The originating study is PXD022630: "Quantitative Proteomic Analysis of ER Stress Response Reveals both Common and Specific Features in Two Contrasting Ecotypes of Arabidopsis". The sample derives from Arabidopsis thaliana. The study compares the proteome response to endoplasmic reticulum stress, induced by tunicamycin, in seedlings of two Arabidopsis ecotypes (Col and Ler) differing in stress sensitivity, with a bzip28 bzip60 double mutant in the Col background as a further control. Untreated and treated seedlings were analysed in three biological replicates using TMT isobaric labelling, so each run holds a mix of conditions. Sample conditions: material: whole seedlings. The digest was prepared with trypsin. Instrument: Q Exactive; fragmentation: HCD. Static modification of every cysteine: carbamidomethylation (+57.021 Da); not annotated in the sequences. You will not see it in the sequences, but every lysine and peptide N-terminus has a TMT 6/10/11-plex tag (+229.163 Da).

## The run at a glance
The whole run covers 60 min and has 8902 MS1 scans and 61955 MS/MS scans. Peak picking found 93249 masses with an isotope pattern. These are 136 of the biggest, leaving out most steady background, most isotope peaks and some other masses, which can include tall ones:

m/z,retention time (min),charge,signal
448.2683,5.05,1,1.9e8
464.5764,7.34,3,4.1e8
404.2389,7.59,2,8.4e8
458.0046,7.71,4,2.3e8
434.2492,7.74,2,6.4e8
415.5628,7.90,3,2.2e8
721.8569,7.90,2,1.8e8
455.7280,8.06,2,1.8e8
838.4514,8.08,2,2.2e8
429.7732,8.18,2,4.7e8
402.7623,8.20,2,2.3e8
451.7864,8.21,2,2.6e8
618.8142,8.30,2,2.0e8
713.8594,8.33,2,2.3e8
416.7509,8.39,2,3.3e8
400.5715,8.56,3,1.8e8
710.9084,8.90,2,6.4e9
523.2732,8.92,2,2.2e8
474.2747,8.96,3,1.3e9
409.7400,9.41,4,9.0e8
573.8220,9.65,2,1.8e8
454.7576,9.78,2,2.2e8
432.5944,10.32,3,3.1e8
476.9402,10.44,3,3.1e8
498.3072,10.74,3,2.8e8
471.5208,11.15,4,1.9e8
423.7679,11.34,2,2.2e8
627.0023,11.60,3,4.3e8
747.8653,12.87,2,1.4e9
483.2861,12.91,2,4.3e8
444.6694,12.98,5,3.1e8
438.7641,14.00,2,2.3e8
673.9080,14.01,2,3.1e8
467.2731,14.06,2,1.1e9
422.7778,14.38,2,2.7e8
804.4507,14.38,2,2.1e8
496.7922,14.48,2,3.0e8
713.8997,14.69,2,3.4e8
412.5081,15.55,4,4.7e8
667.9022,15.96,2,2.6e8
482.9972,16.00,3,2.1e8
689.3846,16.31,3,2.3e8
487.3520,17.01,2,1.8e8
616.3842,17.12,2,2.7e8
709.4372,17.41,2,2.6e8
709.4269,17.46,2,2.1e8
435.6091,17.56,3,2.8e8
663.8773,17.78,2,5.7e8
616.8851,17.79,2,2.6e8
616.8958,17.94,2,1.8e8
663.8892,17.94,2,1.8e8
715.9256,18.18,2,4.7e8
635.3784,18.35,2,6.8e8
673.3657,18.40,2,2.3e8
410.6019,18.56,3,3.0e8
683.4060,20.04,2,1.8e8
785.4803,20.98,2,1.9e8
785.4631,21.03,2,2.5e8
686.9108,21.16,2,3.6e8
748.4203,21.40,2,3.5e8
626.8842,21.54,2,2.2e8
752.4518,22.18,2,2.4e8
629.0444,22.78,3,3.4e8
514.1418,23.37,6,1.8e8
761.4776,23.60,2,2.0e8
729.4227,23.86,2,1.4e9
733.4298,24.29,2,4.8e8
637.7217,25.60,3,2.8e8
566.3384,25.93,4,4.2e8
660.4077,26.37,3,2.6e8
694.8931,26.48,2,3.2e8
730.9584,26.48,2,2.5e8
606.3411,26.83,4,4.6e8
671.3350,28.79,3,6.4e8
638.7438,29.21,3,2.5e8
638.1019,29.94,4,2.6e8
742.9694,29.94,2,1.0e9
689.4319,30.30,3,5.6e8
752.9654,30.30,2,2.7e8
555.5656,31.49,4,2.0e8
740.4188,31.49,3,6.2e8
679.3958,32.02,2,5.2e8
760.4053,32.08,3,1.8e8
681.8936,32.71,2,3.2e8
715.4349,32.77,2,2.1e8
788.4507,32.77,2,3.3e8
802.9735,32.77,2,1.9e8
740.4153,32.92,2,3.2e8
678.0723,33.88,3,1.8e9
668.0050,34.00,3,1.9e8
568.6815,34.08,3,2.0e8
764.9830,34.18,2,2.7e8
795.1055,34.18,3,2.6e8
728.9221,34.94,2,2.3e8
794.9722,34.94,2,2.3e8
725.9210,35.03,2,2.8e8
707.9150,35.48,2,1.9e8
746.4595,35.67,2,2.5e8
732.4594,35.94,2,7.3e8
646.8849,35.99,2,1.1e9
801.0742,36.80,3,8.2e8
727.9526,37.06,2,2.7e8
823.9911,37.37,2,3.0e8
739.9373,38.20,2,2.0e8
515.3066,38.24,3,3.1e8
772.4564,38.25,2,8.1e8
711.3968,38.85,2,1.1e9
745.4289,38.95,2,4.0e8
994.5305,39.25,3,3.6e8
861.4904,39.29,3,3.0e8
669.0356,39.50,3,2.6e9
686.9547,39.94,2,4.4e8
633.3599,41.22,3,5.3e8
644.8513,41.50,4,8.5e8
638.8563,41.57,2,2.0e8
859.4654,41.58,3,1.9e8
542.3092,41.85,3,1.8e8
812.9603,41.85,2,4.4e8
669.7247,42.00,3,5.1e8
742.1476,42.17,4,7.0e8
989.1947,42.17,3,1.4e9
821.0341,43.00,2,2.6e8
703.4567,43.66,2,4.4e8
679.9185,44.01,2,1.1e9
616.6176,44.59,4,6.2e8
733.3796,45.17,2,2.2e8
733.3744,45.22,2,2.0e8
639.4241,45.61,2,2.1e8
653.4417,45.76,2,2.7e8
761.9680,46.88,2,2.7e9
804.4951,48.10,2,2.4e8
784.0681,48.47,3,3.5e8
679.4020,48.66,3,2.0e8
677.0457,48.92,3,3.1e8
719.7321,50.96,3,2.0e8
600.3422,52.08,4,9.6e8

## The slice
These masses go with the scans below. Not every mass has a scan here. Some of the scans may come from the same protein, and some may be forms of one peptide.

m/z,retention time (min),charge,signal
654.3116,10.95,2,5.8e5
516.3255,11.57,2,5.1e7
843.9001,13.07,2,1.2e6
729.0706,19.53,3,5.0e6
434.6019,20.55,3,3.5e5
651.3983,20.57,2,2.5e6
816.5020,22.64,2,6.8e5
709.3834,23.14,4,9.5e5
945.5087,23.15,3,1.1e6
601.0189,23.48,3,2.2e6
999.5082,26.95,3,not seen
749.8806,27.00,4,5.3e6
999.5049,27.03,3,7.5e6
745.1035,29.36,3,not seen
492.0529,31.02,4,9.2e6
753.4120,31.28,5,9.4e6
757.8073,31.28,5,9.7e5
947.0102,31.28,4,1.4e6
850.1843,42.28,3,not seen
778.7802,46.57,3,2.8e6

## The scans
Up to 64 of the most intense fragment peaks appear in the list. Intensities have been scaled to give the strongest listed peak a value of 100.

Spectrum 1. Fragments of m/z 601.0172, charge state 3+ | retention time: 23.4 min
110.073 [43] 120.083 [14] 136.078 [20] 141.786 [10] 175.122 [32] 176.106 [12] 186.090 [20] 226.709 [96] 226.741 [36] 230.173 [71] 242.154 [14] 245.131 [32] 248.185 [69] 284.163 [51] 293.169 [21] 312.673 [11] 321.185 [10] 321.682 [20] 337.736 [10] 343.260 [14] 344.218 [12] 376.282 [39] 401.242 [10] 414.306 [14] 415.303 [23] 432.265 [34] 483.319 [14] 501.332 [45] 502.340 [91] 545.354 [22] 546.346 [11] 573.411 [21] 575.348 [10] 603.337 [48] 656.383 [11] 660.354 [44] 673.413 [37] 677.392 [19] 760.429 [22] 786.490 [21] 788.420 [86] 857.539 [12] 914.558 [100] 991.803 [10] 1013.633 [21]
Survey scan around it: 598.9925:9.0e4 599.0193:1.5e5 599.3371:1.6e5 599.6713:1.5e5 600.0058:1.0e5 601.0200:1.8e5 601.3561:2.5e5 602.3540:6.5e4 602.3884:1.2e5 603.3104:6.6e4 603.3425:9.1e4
Labelled peaks: y9 (914.558); b7 (788.420); cleaved tag (230.173); b5 (603.337); b6 (660.354); y6 (673.413); y4 (432.265); y1 (175.122); y2-NH3 (245.131); y5 (545.354); a7 (760.429); y10 (1013.633); y7 (786.490); int(GAI) (242.154); y8 (857.539); b2 (344.218); y6-NH3 (656.383); a5 (575.348); b3 (401.242)
Proposed sequence: GGGTTGQVGAIQLGISR
Est. probability: 0.99

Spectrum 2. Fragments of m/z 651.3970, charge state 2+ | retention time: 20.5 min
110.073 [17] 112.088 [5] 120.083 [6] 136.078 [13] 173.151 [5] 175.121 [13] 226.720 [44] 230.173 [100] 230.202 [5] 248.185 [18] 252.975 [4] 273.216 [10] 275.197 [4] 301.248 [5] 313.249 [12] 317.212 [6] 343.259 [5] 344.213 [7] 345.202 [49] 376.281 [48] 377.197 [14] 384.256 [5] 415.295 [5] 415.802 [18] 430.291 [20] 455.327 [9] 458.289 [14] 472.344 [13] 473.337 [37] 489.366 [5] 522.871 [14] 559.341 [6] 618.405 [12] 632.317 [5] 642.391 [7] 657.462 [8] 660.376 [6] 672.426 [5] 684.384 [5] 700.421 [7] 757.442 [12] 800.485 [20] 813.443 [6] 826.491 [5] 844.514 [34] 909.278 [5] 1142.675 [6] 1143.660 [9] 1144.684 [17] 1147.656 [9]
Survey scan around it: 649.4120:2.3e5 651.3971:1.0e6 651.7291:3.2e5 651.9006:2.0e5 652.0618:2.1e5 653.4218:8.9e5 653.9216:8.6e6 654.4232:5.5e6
Labelled peaks: cleaved tag (230.173); b1 (345.202); y1 (376.281); y5 (844.514); a2 (430.291); b2 (458.289); y2-NH3 (472.344); y3 (618.405); p-H2O(2+) (642.391); a1 (317.212); b5 (813.443); y2 (489.366); b4 (684.384); y5-H2O (826.491)
Proposed sequence: DIPEEIK
Est. probability: 0.99

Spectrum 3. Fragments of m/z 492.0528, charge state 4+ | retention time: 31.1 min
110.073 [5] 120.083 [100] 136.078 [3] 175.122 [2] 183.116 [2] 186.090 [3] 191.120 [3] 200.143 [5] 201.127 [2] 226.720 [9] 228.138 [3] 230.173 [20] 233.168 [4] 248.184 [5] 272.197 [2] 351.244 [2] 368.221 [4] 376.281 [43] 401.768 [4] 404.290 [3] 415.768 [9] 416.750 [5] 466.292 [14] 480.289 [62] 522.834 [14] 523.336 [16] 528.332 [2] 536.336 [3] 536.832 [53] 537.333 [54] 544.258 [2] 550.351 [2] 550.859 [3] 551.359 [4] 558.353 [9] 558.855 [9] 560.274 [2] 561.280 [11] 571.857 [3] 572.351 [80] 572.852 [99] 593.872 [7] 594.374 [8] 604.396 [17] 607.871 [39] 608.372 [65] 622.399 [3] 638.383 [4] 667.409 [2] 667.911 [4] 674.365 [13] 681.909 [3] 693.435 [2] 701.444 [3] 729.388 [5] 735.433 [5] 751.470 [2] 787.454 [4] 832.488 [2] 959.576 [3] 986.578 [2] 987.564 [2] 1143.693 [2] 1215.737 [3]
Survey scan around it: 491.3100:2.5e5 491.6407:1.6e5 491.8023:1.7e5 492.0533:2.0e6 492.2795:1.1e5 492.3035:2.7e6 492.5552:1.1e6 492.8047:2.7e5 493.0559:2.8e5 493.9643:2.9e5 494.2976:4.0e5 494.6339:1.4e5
Labelled peaks: imm(F) (120.083); b6(2+) 13C (572.852); b6(2+) (572.351); b4(2+) (480.289); b5(2+) 13C (537.333); b5(2+) (536.832); y1 (376.281); b7(2+) (607.871); cleaved tag (230.173); y3 (604.396); b3(2+) (415.768); b4 (959.576); b2(2+) (351.244); y4 (751.470); b6 (1143.693)
Proposed sequence: KNEEIAAFLDK
Est. probability: 0.99

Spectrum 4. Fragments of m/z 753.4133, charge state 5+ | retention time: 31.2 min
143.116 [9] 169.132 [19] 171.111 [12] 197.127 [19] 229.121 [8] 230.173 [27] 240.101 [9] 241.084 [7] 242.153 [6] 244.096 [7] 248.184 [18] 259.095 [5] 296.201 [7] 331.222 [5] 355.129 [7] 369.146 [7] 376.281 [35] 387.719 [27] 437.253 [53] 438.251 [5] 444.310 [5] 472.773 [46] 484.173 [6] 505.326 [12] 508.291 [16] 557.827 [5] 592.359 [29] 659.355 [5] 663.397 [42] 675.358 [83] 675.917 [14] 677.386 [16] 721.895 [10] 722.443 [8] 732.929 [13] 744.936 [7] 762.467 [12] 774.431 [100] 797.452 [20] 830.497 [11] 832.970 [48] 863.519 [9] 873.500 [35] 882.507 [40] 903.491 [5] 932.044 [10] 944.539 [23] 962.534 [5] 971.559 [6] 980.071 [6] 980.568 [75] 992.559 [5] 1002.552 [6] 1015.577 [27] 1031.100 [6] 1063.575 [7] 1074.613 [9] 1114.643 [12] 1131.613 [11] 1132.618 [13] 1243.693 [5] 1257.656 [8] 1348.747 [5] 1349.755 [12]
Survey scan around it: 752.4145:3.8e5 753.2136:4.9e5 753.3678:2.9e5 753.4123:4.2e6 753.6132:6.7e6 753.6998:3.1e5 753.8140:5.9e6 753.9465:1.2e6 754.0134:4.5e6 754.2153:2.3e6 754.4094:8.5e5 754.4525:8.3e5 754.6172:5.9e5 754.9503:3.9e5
Labelled peaks: b6 (774.431); b5 (675.358); y14(2+) (980.568); y11(2+) (832.970); y4 (663.397); y12(2+) (882.507); y1 (376.281); b7 (873.500); y3 (592.359); cleaved tag (230.173); b9 (1015.577); b8 (944.539); y10(2+) (797.452); y9(2+) (732.929); y2 (505.326); b10 (1114.643); y5 (762.467); y13(2+) (932.044); y16(2+) (1074.613); y6 (863.519); int(VE) (229.121); int(PVV) (296.201); int(EE-H2O) (241.084); int(QD) (244.096); y15(2+) (1031.100); y14-H2O(2+) (971.559); int(VAA) (242.153); int(EE) (259.095); b11 (1243.693); y7 (992.559)
Proposed sequence: ATGTDVVAAVEEQDSTPVVAEDKETVASEK
Est. probability: 0.99

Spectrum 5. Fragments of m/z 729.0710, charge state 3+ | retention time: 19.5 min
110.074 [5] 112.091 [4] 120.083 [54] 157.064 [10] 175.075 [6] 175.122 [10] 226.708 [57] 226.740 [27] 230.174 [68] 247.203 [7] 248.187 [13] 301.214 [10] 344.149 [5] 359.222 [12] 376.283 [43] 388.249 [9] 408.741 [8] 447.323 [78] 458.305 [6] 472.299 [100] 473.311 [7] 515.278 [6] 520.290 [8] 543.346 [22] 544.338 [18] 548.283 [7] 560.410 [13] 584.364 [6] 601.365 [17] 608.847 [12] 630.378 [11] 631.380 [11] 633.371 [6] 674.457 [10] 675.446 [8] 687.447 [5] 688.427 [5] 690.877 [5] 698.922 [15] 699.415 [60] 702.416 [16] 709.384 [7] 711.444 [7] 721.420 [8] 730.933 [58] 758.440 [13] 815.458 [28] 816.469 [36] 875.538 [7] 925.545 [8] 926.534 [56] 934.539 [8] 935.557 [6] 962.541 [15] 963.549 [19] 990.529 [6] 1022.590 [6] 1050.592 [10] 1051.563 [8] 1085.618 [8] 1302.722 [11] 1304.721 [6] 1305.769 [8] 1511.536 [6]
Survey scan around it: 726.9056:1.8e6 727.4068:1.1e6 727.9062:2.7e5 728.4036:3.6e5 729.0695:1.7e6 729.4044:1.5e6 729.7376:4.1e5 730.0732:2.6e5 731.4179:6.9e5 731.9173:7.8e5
Labelled peaks: b2 (472.299); y2 (447.323); cleaved tag (230.174); imm(F) (120.083); y1 (376.283); b6 (815.458); b3 (543.346); b7 (962.541); y3 (560.410); b5 (758.440); b1 (359.222); b4 (630.378); y4 (674.457); a7 (934.539); y14(3+) (548.283); y6 (875.538); a7 13C (935.557)
Proposed sequence: ELASQGFSSSSSNNIAK
Est. probability: 0.99

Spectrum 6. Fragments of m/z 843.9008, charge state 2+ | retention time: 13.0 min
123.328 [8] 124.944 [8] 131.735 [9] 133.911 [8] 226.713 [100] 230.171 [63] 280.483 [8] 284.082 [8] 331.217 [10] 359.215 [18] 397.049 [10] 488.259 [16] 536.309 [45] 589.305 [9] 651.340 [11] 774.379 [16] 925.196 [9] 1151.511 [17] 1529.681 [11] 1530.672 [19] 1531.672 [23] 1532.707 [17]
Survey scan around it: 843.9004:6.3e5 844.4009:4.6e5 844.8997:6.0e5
Labelled peaks: cleaved tag (230.171); y2 (536.309); b1 (359.215); b9 (1151.511); b2 (488.259); b6 (774.379); y3 (651.340); a1 (331.217); b3 (589.305)
Proposed sequence: EETGAGMMDCK
Est. probability: 0.90

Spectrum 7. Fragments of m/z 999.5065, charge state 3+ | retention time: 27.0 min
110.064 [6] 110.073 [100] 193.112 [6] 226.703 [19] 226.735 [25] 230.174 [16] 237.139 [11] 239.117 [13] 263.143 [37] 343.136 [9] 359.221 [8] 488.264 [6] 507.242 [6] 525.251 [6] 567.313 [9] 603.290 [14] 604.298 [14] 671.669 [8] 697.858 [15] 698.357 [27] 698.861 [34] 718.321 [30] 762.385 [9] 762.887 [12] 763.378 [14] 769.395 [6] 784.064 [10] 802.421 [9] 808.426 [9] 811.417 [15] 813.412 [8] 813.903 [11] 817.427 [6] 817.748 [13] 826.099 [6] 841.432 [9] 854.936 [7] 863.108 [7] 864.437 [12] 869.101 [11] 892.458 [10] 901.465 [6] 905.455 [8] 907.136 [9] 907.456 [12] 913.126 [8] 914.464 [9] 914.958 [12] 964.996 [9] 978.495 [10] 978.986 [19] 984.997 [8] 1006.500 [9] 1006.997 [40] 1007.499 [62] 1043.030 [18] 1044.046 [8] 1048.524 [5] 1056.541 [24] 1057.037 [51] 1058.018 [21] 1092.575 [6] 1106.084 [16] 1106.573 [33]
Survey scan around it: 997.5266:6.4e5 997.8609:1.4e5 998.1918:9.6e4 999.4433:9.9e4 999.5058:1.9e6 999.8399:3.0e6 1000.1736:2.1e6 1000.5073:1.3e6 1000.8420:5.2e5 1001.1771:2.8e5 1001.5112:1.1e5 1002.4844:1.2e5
Labelled peaks: imm(H) (110.073); y2 (263.143); b4 (718.321); cleaved tag (230.174); b8(2+) (697.858); b3 (603.290); b9(2+) 13C2 (763.378); b9(2+) 13C (762.887); b14(2+) (1006.500); b9(2+) (762.385); b12-NH3(2+) (905.455); b1 (359.221); b2 (488.264)
Proposed sequence: EEDDGKFDETTTQGVVHTATNPF
Est. probability: 0.90

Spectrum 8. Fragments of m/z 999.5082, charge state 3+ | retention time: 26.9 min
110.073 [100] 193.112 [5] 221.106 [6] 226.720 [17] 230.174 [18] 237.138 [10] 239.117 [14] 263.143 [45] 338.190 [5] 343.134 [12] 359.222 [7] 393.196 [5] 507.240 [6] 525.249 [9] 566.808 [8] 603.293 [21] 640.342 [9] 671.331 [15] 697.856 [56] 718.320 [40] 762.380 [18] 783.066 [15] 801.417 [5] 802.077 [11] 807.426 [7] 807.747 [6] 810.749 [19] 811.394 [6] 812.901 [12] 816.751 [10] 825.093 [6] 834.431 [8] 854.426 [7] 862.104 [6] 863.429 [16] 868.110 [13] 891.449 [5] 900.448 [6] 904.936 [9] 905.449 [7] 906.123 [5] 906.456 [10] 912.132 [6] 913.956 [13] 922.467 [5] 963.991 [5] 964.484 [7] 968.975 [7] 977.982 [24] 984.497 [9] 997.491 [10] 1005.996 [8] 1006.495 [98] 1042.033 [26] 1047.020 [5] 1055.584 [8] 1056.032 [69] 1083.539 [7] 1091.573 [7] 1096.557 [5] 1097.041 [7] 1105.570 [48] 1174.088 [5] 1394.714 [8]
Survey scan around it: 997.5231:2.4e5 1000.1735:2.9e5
Same precursor as scan 7 and at about the same time. The peaks in common include that scan's b1, b3, b4, b8(2+), b9(2+), b14(2+) and y2.
Labelled peaks: imm(H) (110.073); b14(2+) (1006.495); b15(2+) (1056.032); b8(2+) (697.856); b16(2+) (1105.570); y2 (263.143); b4 (718.320); b13(2+) (977.982); b3 (603.293); cleaved tag (230.174); b9(2+) (762.380); b11(2+) (863.429); int(HT) (239.117); b12(2+) (913.956); b10(2+) (812.901); b14-H2O(2+) (997.491); int(VH) (237.138); b12-H2O(2+) (904.936); b7(2+) (640.342); b6(2+) (566.808); b8 (1394.714); b16-NH3(2+) (1097.041); b13-H2O(2+) (968.975); b12-NH3(2+) (905.449); b1 (359.222); b11-H2O(2+) (854.426); int(HT-H2O) (221.106); b17(2+) (1174.088); b16-H2O(2+) (1096.557); int(VHT) (338.190); b15-H2O(2+) (1047.020)
Proposed sequence: EEDDGKFDETTTQGVVHTATNPF
Est. probability: 0.99

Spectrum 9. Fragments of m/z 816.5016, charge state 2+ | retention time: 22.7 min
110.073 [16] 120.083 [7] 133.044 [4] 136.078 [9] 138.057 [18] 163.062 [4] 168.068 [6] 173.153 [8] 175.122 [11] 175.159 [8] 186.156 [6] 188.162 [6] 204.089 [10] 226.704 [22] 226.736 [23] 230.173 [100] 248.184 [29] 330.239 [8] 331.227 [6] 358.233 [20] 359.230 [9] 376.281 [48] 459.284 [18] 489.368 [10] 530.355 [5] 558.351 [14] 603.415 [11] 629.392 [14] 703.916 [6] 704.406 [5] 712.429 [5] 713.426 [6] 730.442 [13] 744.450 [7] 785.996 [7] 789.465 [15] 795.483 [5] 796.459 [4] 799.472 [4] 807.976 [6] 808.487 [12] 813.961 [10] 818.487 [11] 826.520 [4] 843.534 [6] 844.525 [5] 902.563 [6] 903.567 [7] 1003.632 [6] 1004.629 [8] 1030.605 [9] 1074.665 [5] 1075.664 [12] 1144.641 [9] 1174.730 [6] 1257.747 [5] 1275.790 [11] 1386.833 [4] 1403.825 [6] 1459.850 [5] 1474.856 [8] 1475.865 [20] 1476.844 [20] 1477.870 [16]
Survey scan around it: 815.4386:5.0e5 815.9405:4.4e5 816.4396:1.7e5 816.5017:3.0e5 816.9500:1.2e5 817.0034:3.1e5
Labelled peaks: cleaved tag (230.173); y1 (376.281); b1 (358.233); b2 (459.284); y5 (789.465); b4 (629.392); b3 (558.351); b5 (730.442); y3 (603.415); y2 (489.368); b1 13C (359.230); a1 (330.239); y6 13C (903.567); y7 (1003.632); y6 (902.563); p-NH3(2+) (807.976); b6 (843.534); b5-NH3 (713.426); y10-NH3 (1257.747); b5-H2O (712.429); b6 13C (844.525); a3 (530.355); y8 (1074.665); b6-NH3 (826.520)
Proposed sequence: QTVATLGENIK
Est. probability: 0.99

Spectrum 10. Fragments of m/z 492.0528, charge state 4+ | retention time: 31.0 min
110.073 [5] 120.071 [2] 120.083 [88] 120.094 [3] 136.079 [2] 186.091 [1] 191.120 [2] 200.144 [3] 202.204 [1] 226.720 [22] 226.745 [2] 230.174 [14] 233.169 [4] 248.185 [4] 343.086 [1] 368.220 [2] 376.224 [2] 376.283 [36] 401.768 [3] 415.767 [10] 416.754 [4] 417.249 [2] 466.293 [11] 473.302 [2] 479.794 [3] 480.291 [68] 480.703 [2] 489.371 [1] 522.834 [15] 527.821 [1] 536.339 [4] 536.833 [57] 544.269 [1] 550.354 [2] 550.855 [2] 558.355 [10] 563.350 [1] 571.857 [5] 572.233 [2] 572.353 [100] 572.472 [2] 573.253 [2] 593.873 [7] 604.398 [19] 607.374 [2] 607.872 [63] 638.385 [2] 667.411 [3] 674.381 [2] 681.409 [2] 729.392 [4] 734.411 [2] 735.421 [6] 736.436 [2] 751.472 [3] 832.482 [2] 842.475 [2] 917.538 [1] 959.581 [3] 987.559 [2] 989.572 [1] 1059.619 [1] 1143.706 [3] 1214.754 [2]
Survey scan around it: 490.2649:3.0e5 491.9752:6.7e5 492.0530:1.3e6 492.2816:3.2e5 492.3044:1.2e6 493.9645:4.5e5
Same precursor as scan 3 and at about the same time. The peaks in common include scan 3's b4(2+), b5(2+), b6, b6(2+), b7(2+), y1, y3 and y4.
Labelled peaks: b6(2+) (572.353); imm(F) (120.083); b4(2+) (480.291); b7(2+) (607.872); b5(2+) (536.833); y1 (376.283); y3 (604.398); cleaved tag (230.174); b3(2+) (415.767); y4 (751.472); b4 (959.581); b6 (1143.706); b8(2+) (681.409); y2-H2O (473.302); b6-H2O(2+) (563.350)
Proposed sequence: KNEEIAAFLDK
Est. probability: 0.99

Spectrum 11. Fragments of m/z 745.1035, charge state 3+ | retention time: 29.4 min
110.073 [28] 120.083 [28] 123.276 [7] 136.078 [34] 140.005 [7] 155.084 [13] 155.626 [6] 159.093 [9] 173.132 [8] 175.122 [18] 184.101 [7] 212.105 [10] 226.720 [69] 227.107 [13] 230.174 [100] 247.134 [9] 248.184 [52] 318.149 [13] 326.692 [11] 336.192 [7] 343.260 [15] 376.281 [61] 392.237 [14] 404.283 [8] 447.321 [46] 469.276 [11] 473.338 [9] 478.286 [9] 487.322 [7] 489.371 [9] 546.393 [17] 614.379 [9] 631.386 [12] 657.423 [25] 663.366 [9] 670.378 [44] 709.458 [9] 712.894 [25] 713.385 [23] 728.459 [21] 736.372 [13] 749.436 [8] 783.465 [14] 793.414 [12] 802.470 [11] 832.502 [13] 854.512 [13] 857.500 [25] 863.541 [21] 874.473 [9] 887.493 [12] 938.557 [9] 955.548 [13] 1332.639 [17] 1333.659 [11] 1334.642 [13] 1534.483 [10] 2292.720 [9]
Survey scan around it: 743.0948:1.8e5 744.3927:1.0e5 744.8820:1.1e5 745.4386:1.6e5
Labelled peaks: cleaved tag (230.174); y1 (376.281); y2 (447.321); b5 (670.378); imm(Y) (136.078); y6 (863.541); y3 (546.393); b6 (783.465); b8 (955.548); int(PGY) (318.149); b7 (854.512); y4 (709.458); b8-NH3 (938.557); y5-NH3 (749.436)
Proposed sequence: NAPSALATQLSSPGYVAK
Est. probability: 0.99

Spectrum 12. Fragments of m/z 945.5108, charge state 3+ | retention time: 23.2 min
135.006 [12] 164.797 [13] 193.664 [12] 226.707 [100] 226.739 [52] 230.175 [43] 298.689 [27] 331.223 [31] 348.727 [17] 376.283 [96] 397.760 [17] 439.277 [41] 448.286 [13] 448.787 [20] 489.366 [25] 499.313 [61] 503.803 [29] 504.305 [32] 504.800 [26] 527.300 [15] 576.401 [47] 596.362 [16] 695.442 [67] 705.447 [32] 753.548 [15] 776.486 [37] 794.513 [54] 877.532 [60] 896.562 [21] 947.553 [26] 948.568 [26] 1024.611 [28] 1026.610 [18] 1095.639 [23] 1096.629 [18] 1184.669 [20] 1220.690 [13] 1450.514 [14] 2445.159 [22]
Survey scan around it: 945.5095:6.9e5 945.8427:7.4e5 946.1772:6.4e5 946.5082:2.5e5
Labelled peaks: y1 (376.283); b5 (695.442); b3 (499.313); y6 (877.532); b6 (794.513); y3 (576.401); cleaved tag (230.175); y6(2+) (439.277); y5 (776.486); y4 (705.447); b1 (331.223); b8 (1024.611); y7 (948.568); y2 (489.366); b9 (1095.639); b9 13C (1096.629); b4 (596.362); y10 (1220.690)
Proposed sequence: TPAPVVTEASSEESGNTATAESIK
Est. probability: 0.99

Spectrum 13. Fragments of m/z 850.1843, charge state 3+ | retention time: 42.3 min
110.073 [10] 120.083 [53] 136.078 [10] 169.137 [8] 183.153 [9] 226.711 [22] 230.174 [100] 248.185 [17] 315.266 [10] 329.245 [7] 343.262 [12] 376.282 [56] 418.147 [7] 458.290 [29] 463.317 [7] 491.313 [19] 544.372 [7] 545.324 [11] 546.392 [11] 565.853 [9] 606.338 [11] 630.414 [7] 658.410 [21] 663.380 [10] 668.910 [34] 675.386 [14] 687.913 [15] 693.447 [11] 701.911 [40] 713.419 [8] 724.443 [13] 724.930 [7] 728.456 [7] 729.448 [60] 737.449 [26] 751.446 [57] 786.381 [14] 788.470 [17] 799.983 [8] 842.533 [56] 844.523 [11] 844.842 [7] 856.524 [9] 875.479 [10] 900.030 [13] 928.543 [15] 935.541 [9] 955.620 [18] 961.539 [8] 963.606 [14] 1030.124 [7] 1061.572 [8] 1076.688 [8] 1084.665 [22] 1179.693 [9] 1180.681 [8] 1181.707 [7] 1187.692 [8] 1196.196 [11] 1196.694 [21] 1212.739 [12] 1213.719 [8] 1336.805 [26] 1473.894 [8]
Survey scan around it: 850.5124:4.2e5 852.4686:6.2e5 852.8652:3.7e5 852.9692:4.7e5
Labelled peaks: cleaved tag (230.174); b5 (729.448); y1 (376.282); b6 (842.533); y7(2+) (668.910); b2 (458.290); y7 (1336.805); b8 (1084.665); b4 (658.410); y2 (491.313); b7 (955.620); y4 (963.606); b1 (343.262); y3 (606.338); b3 (545.324); imm(Y) (136.078); a1 (315.266); y5 (1076.688); int(PYIKDD) (961.539); a4 (630.414)
Proposed sequence: LDSLALLEQPYIKDDK
Est. probability: 0.99

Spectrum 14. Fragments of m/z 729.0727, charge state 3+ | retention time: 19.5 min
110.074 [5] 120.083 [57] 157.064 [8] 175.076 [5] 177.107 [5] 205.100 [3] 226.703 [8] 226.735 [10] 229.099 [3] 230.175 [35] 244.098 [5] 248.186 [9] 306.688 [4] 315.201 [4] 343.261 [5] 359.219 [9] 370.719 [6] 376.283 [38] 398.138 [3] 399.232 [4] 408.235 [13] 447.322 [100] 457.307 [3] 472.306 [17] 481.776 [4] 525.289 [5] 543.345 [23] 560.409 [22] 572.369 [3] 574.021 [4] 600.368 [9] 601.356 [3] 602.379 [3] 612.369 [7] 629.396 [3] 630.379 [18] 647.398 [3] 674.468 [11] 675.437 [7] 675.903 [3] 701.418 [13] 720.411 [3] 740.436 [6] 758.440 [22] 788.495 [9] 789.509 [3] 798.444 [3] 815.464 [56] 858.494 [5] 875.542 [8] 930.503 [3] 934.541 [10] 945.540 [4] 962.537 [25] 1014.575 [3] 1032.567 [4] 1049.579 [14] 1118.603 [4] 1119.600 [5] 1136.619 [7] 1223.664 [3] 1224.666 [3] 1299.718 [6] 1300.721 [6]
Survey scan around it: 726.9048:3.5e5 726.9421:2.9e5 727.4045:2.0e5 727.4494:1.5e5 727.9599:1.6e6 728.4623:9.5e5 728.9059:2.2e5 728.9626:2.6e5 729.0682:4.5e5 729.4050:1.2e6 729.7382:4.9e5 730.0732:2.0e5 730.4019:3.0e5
Same precursor as scan 5 and at about the same time. The peaks in common include that scan's b4, b5, b6, b7, y1, y2, y3 and y6.
Labelled peaks: y2 (447.322); imm(F) (120.083); b6 (815.464); y1 (376.283); cleaved tag (230.175); b7 (962.537); b3 (543.345); b5 (758.440); y3 (560.409); b4 (630.379); b2 (472.306); b8 (1049.579); a7 (934.541); y5 (788.495); b1 (359.219); y6 (875.542); int(SS-H2O) (157.064); b4-H2O (612.369); b9 (1136.619); b5-H2O (740.436); int(GF-CO) (177.107); y9-NH3 (1119.600); y6-NH3 (858.494); int(SS) (175.076); b9-H2O (1118.603); y8-NH3 (1032.567); y7-NH3 (945.540); a4 (602.379); int(NN) (229.099); y10 13C (1224.666); y10 (1223.664); int(GF) (205.100); b6-NH3 (798.444); y5 13C (789.509)
Proposed sequence: ELASQGFSSSSSNNIAK
Est. probability: 0.99

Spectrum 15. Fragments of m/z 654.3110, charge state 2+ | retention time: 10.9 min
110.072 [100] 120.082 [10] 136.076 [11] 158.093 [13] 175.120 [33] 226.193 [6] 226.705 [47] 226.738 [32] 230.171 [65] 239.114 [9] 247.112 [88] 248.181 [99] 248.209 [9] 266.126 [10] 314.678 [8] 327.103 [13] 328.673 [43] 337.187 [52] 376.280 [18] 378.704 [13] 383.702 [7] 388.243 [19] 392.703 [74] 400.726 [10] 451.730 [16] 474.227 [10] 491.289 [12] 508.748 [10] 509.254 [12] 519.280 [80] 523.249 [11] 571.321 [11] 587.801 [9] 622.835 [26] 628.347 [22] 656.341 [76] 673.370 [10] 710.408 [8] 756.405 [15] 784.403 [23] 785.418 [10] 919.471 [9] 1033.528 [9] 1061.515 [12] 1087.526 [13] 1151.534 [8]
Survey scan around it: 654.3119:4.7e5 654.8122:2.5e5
Labelled peaks: none made
Proposed sequence: unidentified

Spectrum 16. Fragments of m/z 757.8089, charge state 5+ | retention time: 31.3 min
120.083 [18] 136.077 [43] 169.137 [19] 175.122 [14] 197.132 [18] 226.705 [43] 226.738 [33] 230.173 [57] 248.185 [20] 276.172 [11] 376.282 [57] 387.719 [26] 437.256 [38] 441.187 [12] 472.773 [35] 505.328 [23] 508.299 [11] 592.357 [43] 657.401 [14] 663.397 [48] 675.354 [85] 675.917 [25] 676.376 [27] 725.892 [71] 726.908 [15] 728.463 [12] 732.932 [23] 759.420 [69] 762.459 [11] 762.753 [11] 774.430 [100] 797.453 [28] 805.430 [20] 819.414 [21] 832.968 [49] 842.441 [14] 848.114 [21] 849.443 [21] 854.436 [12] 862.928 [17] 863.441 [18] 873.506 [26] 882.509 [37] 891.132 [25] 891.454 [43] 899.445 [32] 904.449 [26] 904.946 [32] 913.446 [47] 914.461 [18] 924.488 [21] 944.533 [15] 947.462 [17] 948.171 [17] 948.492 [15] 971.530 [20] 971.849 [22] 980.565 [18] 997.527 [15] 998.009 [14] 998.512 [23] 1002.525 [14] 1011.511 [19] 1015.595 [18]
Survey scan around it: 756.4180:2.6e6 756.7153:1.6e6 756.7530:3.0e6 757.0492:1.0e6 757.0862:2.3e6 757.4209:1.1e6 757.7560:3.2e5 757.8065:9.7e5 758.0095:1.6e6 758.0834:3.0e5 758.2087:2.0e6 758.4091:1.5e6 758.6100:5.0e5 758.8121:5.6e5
Against scan 4, the neutral mass is about 21.98 Da heavier. Recurring here: that scan's y3, y4, y5, y9(2+), y10(2+), y11(2+), y12(2+) and y14(2+).
Labelled peaks: b6 (774.430); b5 (675.354); cleaved tag (230.173); y1 (376.282); y11(2+) (832.968); y4 (663.397); y3 (592.357); y20(3+) 13C (891.454); y12(2+) (882.509); y10(2+) (797.453); b7 (873.506); y20(3+) (891.132); y9(2+) (732.932); y2 (505.328); y23(3+) 13C (971.849); y23(3+) (971.530); y14(2+) (980.565); b9 (1015.595); b8 (944.533); y5 (762.459)
Proposed sequence: ATGTDVVAAVEEQDSTPVVAEDKETVASEK + a sodium ion in place of a proton (+21.982 Da) (site open)
Est. probability: 0.90

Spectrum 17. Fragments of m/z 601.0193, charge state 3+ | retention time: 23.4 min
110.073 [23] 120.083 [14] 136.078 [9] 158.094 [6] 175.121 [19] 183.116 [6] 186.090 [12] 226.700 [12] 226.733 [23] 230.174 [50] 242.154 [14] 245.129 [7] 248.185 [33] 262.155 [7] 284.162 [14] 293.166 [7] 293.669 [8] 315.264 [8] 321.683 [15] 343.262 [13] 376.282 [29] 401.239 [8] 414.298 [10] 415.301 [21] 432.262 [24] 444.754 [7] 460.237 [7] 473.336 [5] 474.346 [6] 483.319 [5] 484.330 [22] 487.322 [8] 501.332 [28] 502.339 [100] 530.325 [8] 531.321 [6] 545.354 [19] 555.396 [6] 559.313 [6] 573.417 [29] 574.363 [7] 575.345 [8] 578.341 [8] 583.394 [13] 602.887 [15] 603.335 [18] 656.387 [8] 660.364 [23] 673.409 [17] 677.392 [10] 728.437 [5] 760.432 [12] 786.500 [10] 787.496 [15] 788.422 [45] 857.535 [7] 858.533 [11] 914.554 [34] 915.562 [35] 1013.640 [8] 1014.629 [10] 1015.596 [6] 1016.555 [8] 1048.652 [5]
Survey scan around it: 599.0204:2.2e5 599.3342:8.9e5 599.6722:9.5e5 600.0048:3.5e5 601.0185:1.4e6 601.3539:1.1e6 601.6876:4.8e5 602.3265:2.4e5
Same precursor as scan 1 and at about the same time. Recurring here: that scan's y1, y4, y5, y6, y7, y8, y9 and y10.
Labelled peaks: cleaved tag (230.174); b7 (788.422); y9 13C (915.562); y9 (914.554); y4 (432.262); b6 (660.364); y5 (545.354); y1 (175.121); b5 (603.335); y6 (673.409); int(GAI) (242.154); a7 (760.432); y7 (786.500); y10 13C (1014.629); a5 (575.345); b3 (401.239); y6-NH3 (656.387); y10 (1013.640); y2-NH3 (245.129); y2 (262.155); y8 (857.535); y1-NH3 (158.094)
Proposed sequence: GGGTTGQVGAIQLGISR
Est. probability: 0.99

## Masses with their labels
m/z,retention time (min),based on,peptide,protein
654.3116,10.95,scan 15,unknown,-
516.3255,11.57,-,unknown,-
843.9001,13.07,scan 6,EETGAGMMDCK,PETs
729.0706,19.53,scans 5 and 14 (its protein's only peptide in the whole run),ELASQGFSSSSSNNIAK,OTU5 (rests on one peptide)
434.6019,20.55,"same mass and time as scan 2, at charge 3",DIPEEIK,PETs (or a close relative)
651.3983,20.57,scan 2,DIPEEIK,PETs (or a close relative)
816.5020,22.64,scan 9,QTVATLGENIK,PETs
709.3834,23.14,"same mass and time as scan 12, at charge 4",TPAPVVTEASSEESGNTATAESIK,PETs
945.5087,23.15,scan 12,TPAPVVTEASSEESGNTATAESIK,PETs
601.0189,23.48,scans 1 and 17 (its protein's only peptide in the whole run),GGGTTGQVGAIQLGISR,RPS9M (rests on one peptide)
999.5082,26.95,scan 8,EEDDGKFDETTTQGVVHTATNPF,PETs
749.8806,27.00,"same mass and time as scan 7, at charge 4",EEDDGKFDETTTQGVVHTATNPF,PETs
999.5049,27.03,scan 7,EEDDGKFDETTTQGVVHTATNPF,PETs
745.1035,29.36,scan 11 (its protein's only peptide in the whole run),NAPSALATQLSSPGYVAK,T6D22.8 (Q9LN08) (rests on one peptide)
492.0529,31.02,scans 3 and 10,KNEEIAAFLDK,PETs
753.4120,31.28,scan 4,ATGTDVVAAVEEQDSTPVVAEDKETVASEK,PETs
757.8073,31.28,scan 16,"ATGTDVVAAVEEQDSTPVVAEDKETVASEK plus a sodium ion in place of a proton (+21.982 Da), site not determined",PETs
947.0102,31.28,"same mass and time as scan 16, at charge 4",ATGTDVVAAVEEQDSTPVVAEDKETVASEK + a sodium ion in place of a proton (+21.982 Da) (site open),PETs
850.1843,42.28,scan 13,LDSLALLEQPYIKDDK,PETs
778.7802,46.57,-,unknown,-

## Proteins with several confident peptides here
- Scans 2, 3, 4, 6, 7, 8, 9, 10, 12, 13 and 16: 8 peptides of Polyprotein of EF-Ts, chloroplastic (PETs, Q9SZD6). These scans cover residues 74-103, 319-341, 347-357, 494-517, 529-539, 668-683, 867-873 and 930-940 of its 953 residues. 1 of the peptides could also come from a close relative.